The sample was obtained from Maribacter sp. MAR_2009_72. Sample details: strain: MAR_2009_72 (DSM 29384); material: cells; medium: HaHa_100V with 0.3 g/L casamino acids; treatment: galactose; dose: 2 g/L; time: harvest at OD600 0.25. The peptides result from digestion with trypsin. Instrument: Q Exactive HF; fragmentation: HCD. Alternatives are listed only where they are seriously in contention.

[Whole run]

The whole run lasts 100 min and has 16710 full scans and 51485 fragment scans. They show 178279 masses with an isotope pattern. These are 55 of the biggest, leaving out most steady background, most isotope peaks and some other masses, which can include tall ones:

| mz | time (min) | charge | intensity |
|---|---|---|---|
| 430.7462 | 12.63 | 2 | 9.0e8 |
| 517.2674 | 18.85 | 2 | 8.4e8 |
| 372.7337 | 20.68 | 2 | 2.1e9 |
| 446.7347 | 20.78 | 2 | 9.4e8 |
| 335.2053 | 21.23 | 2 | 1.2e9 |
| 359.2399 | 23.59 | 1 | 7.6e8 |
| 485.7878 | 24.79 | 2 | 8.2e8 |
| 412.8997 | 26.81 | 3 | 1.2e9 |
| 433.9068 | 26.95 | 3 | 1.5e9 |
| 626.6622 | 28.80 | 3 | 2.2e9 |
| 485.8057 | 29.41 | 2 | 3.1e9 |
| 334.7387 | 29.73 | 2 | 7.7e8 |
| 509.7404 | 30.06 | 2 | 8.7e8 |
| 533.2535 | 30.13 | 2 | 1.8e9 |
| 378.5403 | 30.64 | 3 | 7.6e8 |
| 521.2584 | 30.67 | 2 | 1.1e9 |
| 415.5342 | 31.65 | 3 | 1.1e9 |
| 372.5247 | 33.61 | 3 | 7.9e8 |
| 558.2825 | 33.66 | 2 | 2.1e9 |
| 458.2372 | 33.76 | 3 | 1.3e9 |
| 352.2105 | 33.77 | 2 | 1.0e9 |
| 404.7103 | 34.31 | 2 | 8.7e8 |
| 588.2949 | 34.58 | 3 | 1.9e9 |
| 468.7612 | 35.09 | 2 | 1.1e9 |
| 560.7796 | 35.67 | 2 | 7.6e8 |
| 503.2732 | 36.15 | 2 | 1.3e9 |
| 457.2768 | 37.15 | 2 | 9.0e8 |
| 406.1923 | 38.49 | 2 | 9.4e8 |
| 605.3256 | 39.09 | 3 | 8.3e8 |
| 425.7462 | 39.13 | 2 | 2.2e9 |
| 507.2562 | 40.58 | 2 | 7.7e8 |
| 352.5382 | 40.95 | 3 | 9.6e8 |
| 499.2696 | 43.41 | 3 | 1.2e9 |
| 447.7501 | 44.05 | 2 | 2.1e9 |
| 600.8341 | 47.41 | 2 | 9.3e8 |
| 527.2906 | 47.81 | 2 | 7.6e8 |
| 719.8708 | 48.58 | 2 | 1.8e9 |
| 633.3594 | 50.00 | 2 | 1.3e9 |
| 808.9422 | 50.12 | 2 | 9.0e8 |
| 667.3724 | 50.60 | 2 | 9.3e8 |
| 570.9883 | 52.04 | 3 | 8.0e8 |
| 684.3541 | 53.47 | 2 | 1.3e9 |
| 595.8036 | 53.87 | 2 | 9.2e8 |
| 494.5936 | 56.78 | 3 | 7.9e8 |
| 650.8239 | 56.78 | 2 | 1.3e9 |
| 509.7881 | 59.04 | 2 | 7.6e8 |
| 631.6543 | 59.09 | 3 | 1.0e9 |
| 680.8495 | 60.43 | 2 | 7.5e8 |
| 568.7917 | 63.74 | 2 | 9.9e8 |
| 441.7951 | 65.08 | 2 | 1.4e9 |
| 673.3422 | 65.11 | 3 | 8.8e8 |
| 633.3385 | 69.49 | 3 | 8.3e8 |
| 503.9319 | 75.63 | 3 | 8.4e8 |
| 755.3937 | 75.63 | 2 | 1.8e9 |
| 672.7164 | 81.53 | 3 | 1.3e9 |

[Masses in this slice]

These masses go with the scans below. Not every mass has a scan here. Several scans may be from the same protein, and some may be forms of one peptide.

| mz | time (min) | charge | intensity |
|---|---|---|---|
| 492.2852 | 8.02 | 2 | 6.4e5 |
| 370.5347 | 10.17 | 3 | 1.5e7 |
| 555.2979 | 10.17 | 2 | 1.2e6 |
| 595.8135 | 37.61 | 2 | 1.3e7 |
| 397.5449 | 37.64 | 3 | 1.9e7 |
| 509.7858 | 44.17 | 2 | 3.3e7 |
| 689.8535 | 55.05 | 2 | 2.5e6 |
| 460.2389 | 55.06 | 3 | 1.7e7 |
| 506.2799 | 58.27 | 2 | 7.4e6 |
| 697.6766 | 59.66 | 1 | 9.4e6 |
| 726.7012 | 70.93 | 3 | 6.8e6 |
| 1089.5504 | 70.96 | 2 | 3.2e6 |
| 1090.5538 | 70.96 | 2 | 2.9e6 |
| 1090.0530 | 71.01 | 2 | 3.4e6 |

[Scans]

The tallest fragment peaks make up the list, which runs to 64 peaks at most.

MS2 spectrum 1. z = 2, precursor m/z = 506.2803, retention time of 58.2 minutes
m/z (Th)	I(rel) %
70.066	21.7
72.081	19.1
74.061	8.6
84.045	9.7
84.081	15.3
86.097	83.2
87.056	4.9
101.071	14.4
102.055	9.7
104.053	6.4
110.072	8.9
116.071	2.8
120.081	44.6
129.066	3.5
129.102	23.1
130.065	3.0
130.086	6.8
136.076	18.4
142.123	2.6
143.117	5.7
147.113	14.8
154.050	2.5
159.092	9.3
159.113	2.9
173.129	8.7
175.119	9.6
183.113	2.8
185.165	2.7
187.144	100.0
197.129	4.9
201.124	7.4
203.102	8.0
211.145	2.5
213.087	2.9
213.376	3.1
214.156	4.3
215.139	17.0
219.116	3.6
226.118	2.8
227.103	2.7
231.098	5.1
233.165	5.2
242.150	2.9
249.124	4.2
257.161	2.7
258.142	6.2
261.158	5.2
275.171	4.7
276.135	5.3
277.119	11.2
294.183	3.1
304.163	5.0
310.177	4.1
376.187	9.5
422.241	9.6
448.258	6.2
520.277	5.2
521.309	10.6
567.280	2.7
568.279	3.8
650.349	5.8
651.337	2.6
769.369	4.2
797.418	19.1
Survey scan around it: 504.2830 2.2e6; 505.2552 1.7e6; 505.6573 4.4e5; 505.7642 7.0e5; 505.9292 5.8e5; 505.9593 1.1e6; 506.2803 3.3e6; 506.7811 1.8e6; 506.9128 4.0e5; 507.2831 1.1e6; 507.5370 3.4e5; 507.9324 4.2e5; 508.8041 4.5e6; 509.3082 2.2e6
Marked peaks: 147.113 is y1; 275.171 is y2; 422.241 is y3; 521.309 is y4; 261.158 is y4^2+; 650.349 is y5; 797.418 is y6; 215.139 is b2; 129.102 is y1-H2O; 130.086 is y1-NH3; 257.161 is y2-H2O; 258.142 is y2-NH3; 197.129 is b2-H2O; 74.061 is a1; 187.144 is a2; 249.124 is internal FE-CO; 276.135 is internal FQ; 277.119 is internal FE; 376.187 is internal FEV; 72.081 is Imm-V; 84.045 is Imm-E-H2O; 84.081 is Imm-K-NH3; 86.097 is Imm-L/I; 101.071 is Imm-Q; 102.055 is Imm-E; 120.081 is Imm-F
Rank 1: TIFEVFQK (firm, 99%)

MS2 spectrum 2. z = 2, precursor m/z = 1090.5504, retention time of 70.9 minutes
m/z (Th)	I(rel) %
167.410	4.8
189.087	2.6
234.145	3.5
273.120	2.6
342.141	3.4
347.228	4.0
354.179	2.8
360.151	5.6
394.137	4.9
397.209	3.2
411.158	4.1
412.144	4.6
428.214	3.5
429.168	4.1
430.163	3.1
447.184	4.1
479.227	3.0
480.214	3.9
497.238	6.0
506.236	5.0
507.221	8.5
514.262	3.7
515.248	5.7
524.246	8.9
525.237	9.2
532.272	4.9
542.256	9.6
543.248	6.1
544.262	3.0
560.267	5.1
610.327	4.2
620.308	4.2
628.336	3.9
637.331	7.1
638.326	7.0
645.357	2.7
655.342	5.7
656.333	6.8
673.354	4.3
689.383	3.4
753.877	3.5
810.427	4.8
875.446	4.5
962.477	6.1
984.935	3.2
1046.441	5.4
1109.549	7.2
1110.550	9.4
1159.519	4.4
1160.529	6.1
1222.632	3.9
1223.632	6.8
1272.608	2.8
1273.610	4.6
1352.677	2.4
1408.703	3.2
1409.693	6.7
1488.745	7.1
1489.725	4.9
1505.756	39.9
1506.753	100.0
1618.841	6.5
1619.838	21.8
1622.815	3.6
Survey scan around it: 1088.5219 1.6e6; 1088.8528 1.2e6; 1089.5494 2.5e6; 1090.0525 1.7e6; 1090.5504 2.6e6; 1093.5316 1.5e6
Marked peaks: 234.145 is y2; 347.228 is y3; 689.383 is y6; 875.446 is y8; 962.477 is y9; 1109.549 is y10; 1222.632 is y11; 1408.703 is y13; 1505.756 is y14; 1618.841 is y15; 189.087 is b2; 360.151 is b4; 447.184 is b5; 560.267 is b6; 673.354 is b7; 1489.725 is b15; 1488.745 is y14-NH3; 342.141 is b4-H2O; 429.168 is b5-H2O; 430.163 is b5-NH3; 542.256 is b6-H2O; 543.248 is b6-NH3; 655.342 is b7-H2O; 656.333 is b7-NH3; 532.272 is a6; 645.357 is a7; 273.120 is internal TGN; 397.209 is internal LPGE; 1110.550 is y10 13C; 1223.632 is y11 13C; 1506.753 is y14 13C; 1619.838 is y15 13C
Rank 1: STGNSILPGEIFSGENDILSK via the M+2 peak (firm, 99%)

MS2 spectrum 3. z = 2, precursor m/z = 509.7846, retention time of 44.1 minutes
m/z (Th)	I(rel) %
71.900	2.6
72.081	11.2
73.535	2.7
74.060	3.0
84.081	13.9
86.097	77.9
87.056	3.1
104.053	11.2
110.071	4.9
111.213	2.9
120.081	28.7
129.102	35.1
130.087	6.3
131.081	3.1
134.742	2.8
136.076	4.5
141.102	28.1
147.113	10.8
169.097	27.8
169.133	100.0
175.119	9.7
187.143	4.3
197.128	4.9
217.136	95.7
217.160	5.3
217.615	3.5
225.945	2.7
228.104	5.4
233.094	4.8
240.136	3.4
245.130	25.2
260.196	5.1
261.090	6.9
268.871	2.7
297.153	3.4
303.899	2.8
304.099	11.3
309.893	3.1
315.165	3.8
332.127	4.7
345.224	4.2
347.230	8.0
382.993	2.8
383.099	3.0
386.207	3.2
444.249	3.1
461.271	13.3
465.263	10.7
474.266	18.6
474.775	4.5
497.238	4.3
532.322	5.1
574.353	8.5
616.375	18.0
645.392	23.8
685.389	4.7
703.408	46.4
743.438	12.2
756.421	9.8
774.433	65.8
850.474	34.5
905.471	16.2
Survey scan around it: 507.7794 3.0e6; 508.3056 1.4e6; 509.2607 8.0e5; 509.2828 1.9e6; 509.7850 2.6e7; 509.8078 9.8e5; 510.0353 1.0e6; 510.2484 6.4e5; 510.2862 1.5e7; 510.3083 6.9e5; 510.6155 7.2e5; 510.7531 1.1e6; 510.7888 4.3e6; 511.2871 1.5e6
Marked peaks: 147.113 is y1; 260.196 is y2; 347.230 is y3; 461.271 is y4; 574.353 is y5; 645.392 is y6; 774.433 is y7; 905.471 is y8; 245.130 is b2; 129.102 is y1-H2O; 130.087 is y1-NH3; 444.249 is y4-NH3; 756.421 is y7-H2O; 217.136 is a2; 233.094 is internal ME-CO; 261.090 is internal ME; 297.153 is internal INS-H2O; 315.165 is internal INS; 332.127 is internal MEA; 84.081 is Imm-K-NH3; 86.097 is Imm-L/I; 87.056 is Imm-N; 104.053 is Imm-M
Rank 1: LMEAINSLK (good, 85%); else LMEAINSIK (speculative, 15%)

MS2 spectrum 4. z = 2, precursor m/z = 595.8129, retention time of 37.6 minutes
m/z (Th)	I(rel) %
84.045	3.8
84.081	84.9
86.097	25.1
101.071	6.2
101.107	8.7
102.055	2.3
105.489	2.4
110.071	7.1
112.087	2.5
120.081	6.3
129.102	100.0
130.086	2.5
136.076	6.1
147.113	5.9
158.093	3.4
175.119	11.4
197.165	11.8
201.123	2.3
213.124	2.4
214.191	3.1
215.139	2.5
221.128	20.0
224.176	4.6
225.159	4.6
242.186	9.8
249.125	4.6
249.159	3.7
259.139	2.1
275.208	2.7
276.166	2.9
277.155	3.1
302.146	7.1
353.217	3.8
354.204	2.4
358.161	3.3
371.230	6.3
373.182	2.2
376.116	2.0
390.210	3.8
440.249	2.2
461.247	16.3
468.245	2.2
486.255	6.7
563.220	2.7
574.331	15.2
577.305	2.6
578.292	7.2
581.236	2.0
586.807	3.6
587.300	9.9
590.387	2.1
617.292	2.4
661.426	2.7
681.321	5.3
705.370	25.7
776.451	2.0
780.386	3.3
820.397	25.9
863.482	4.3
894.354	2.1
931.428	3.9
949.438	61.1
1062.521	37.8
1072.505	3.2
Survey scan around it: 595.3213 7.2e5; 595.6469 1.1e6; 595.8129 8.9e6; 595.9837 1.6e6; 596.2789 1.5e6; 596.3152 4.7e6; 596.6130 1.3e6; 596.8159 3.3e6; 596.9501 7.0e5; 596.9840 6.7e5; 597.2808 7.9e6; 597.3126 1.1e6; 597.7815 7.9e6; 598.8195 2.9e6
Marked peaks: 175.119 is y1; 276.166 is y2; 390.210 is y3; 461.247 is y4; 574.331 is y5; 705.370 is y6; 820.397 is y7; 949.438 is y8; 1062.521 is y9; 242.186 is b2; 371.230 is b3; 486.255 is b4; 617.292 is b5; 158.093 is y1-NH3; 259.139 is y2-NH3; 373.182 is y3-NH3; 931.428 is y8-H2O; 224.176 is b2-H2O; 225.159 is b2-NH3; 353.217 is b3-H2O; 354.204 is b3-NH3; 468.245 is b4-H2O; 101.107 is a1; 214.191 is a2; 586.807 is p-H2O^2+; 587.300 is p-NH3^2+; 358.161 is internal LED; 376.116 is internal EDM; 84.045 is Imm-E-H2O; 84.081 is Imm-K-NH3; 86.097 is Imm-L/I; 102.055 is Imm-E; 112.087 is Imm-R-NH3
Rank 1: KLEDMIANTR (firm, 99%)

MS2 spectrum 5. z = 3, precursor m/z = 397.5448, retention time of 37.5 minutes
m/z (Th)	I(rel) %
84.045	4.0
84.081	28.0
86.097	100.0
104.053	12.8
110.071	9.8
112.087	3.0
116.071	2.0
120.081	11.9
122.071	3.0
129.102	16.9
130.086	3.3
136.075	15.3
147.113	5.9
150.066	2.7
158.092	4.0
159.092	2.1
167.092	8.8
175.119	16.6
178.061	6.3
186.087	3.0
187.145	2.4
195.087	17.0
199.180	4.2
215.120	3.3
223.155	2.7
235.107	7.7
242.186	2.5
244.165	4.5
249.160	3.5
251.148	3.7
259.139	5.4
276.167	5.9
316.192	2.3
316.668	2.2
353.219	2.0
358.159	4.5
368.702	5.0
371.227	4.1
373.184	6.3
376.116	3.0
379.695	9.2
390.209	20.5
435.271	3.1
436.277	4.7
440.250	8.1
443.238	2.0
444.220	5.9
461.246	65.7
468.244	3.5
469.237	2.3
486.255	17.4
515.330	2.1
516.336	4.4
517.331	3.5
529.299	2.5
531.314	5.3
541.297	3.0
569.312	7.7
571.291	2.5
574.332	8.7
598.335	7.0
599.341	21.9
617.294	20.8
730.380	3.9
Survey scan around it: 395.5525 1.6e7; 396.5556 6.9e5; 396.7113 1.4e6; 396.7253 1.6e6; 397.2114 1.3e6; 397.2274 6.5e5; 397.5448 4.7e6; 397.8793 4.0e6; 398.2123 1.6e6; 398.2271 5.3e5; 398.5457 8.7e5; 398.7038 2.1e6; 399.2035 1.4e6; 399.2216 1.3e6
The same neutral mass as scan 4, at another charge and at about the same time. Recurring here: scan 4's b3, b4, b5, y1, y2, y3, y4 and y5.
Marked peaks: 175.119 is y1; 276.167 is y2; 390.209 is y3; 461.246 is y4; 574.332 is y5; 242.186 is b2; 371.227 is b3; 486.255 is b4; 617.294 is b5; 730.380 is b6; 158.092 is y1-NH3; 259.139 is y2-NH3; 373.184 is y3-NH3; 443.238 is y4-H2O; 444.220 is y4-NH3; 353.219 is b3-H2O; 468.244 is b4-H2O; 186.087 is internal AN; 358.159 is internal LED; 376.116 is internal EDM; 84.045 is Imm-E-H2O; 84.081 is Imm-K-NH3; 86.097 is Imm-L/I; 104.053 is Imm-M; 112.087 is Imm-R-NH3
Rank 1: KLEDMIANTR (firm, 99%)

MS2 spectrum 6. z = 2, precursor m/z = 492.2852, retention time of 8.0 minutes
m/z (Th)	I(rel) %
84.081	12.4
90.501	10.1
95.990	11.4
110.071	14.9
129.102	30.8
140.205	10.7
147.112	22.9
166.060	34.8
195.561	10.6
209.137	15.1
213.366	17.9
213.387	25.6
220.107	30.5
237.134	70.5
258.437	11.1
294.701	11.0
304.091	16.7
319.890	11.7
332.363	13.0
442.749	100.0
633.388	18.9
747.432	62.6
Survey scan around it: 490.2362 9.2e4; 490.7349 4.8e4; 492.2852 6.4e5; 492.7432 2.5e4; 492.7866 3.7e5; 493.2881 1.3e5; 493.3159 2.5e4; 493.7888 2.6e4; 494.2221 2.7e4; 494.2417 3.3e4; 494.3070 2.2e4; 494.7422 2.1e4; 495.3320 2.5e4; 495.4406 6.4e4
Marked peaks: 147.112 is y1; 633.388 is y6; 747.432 is y7; 442.749 is y8^2+; 237.134 is b2; 129.102 is y1-H2O; 209.137 is a2; 84.081 is Imm-K-NH3; 110.071 is Imm-H
Rank 1: VHNSLTGKK (good, 90%)

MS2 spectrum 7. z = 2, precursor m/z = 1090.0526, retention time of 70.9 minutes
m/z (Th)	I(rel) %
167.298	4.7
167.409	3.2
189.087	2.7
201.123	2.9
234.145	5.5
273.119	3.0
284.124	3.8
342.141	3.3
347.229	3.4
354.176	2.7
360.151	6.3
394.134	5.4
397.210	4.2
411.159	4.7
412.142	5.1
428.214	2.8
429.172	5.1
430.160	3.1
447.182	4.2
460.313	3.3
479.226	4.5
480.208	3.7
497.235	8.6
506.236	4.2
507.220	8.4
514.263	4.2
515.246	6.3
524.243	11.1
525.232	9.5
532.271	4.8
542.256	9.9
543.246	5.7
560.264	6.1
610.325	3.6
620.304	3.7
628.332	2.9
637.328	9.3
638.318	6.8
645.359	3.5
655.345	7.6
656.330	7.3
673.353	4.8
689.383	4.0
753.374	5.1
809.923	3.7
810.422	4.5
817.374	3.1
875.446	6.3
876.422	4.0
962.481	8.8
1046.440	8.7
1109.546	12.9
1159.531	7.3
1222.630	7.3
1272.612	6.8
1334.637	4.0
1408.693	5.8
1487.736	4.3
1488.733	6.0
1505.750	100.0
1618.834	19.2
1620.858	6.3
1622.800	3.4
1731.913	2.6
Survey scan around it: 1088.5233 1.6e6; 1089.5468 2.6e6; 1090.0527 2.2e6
Marked peaks: 234.145 is y2; 347.229 is y3; 460.313 is y4; 689.383 is y6; 875.446 is y8; 962.481 is y9; 1109.546 is y10; 1222.630 is y11; 1408.693 is y13; 1505.750 is y14; 753.374 is y14^2+; 1618.834 is y15; 809.923 is y15^2+; 1731.913 is y16; 189.087 is b2; 360.151 is b4; 447.182 is b5; 560.264 is b6; 673.353 is b7; 1334.637 is y12-NH3; 1487.736 is y14-H2O; 1488.733 is y14-NH3; 342.141 is b4-H2O; 429.172 is b5-H2O; 430.160 is b5-NH3; 542.256 is b6-H2O; 543.246 is b6-NH3; 655.345 is b7-H2O; 656.330 is b7-NH3; 532.271 is a6; 645.359 is a7; 201.123 is internal SI; 273.119 is internal TGN; 284.124 is internal PGE; 397.210 is internal LPGE; 810.422 is y15^2+ 13C
Rank 1: STGNSILPGEIFSGENDILSK via the M+1 peak (firm, 99%)

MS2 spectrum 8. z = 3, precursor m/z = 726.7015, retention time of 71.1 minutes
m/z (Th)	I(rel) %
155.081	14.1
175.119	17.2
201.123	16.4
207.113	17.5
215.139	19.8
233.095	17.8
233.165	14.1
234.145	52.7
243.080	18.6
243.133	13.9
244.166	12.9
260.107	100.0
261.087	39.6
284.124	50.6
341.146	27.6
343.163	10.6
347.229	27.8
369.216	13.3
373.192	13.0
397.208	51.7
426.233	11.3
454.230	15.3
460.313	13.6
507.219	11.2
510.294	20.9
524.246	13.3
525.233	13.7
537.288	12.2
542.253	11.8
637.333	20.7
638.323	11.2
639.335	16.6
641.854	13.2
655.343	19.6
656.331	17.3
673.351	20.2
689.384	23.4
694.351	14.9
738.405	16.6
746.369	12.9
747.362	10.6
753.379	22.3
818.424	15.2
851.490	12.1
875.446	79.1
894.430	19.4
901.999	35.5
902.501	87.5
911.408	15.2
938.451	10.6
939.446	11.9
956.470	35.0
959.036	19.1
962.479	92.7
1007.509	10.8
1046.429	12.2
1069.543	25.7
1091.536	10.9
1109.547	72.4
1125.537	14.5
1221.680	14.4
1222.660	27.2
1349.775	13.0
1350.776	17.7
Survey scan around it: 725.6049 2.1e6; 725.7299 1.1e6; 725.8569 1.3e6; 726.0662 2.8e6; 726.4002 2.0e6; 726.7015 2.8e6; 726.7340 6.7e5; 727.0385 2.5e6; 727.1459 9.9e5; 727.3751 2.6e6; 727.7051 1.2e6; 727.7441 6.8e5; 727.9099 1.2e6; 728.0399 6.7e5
Marked peaks: 234.145 is y2; 347.229 is y3; 460.313 is y4; 689.384 is y6; 818.424 is y7; 875.446 is y8; 962.479 is y9; 1109.547 is y10; 753.379 is y14^2+; 673.351 is b7; 956.470 is b10; 1069.543 is b11; 1091.536 is y10-H2O; 542.253 is b6-H2O; 655.343 is b7-H2O; 656.331 is b7-NH3; 938.451 is b10-H2O; 939.446 is b10-NH3; 284.124 is internal PGE; 343.163 is internal NDI
Rank 1: STGNSILPGEIFSGENDILSK (firm, 99%)
Probably co-isolated: MQIPENIKEQLIVELYSK/3 at m/z 725.73, with 260.107 is b2; 373.192 is b3; 397.208 is y3; 510.294 is y4; 639.335 is y5; 738.405 is y6; 851.490 is y7; 1221.680 is y10; 1349.775 is y11

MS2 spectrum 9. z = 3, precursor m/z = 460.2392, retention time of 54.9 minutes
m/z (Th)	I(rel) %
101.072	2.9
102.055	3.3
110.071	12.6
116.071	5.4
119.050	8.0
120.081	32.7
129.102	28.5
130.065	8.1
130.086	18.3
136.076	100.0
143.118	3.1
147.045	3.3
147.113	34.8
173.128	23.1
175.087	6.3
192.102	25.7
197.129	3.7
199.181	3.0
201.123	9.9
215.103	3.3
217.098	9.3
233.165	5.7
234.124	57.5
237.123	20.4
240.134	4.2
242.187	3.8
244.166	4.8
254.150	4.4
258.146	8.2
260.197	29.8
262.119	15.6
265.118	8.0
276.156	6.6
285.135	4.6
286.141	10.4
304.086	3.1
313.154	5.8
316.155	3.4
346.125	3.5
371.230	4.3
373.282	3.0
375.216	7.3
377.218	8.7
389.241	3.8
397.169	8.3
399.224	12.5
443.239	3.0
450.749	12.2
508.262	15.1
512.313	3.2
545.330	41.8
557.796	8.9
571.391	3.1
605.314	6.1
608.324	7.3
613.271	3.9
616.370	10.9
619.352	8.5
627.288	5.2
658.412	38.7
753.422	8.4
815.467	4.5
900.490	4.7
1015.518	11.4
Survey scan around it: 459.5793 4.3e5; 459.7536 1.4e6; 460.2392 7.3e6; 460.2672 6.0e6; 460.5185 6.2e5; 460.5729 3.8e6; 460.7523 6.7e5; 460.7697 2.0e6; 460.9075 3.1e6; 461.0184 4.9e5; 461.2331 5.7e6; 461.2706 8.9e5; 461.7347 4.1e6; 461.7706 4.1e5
Marked peaks: 147.113 is y1; 276.156 is y2; 389.241 is y3; 616.370 is y5; 753.422 is y6; 377.218 is y6^2+; 900.490 is y7; 450.749 is y7^2+; 1015.518 is y8; 508.262 is y8^2+; 557.796 is y9^2+; 608.324 is y10^2+; 265.118 is b2; 129.102 is y1-H2O; 130.086 is y1-NH3; 258.146 is y2-H2O; 371.230 is y3-H2O; 237.123 is a2; 173.128 is internal TV-CO; 201.123 is internal TV; 215.103 is internal VD; 285.135 is internal FH; 102.055 is Imm-E; 110.071 is Imm-H; 120.081 is Imm-F; 136.076 is Imm-Y
Rank 1: YTVDFHNILEK (firm, 99%)

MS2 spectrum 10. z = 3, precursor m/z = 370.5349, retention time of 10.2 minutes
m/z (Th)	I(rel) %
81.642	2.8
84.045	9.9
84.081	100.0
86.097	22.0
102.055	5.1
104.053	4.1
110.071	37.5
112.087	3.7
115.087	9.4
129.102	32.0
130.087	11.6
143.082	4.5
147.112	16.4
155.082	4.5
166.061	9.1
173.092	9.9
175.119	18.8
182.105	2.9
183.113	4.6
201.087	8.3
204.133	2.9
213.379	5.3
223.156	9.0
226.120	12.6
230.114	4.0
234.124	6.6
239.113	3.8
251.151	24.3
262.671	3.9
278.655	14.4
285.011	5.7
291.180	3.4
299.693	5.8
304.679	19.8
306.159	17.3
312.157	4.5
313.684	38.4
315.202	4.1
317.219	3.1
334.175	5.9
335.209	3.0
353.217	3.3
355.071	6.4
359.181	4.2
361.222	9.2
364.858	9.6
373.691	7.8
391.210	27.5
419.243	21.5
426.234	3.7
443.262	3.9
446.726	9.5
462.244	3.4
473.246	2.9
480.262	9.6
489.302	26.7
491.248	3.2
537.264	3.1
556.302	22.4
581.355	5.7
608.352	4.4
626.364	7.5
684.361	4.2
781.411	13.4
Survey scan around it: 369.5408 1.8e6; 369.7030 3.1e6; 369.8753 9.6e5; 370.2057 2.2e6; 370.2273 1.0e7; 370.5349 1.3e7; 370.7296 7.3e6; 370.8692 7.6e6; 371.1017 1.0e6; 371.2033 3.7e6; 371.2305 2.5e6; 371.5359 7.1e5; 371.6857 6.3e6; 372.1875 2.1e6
Marked peaks: 175.119 is y1; 306.159 is y2; 419.243 is y3; 556.302 is y4; 278.655 is y4^2+; 684.361 is y5; 781.411 is y6; 391.210 is y6^2+; 491.248 is y8^2+; 426.234 is b4; 334.175 is y5-NH3^2+; 446.726 is y7-H2O^2+; 183.113 is b2-NH3; 312.157 is b3-NH3; 537.264 is b5-NH3; 364.858 is p-NH3^3+; 84.045 is Imm-E-H2O; 84.081 is Imm-K-NH3; 86.097 is Imm-L/I; 102.055 is Imm-E; 104.053 is Imm-M; 110.071 is Imm-H; 112.087 is Imm-R-NH3
Rank 1: KAEPQHIMR (firm, 99%)

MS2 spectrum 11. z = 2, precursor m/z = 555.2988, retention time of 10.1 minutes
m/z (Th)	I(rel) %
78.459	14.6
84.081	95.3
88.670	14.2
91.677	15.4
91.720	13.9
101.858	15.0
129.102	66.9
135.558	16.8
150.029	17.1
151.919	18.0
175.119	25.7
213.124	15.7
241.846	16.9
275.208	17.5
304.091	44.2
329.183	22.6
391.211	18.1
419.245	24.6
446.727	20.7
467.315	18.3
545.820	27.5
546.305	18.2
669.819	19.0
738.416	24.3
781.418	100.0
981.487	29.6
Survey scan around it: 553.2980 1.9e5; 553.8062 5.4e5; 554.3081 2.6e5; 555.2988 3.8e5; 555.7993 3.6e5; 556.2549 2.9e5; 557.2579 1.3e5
The same neutral mass as scan 10, in a different charge state and at about the same time. Recurring here: scan 10's y1, y3, y6 and y6^2+.
Marked peaks: 175.119 is y1; 419.245 is y3; 781.418 is y6; 391.211 is y6^2+; 981.487 is y8; 329.183 is b3; 446.727 is y7-H2O^2+; 84.081 is Imm-K-NH3
Rank 1: KAEPQHIMR (good, 95%)

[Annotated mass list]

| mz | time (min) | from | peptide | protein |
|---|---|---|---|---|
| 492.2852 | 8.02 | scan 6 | VHNSLTGKK | a variant or close relative of cysS |
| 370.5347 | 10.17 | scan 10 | KAEPQHIMR | cysS |
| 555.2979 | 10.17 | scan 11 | KAEPQHIMR | cysS |
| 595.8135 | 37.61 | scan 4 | KLEDMIANTR | cysS |
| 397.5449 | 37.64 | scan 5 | KLEDMIANTR | cysS |
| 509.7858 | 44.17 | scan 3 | LMEAINSLK | a variant or close relative of cysS |
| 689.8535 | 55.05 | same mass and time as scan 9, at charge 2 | YTVDFHNILEK | cysS |
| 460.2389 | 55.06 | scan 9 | YTVDFHNILEK | cysS |
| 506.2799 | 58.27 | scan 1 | TIFEVFQK | - |
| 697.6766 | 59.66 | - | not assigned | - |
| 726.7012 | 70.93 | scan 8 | STGNSILPGEIFSGENDILSK | cysS |
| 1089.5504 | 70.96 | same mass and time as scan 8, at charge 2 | STGNSILPGEIFSGENDILSK | cysS |
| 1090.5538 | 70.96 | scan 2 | STGNSILPGEIFSGENDILSK via the M+2 peak | cysS |
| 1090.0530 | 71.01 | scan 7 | STGNSILPGEIFSGENDILSK via the M+1 peak | cysS |

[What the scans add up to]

- Scans 2, 3, 4, 5, 6, 7, 8, 9, 10 and 11: 6 peptides of Cysteine--tRNA ligase (cysS, A0ABY0UNI0, Maribacter dokdonensis) or of its close relatives.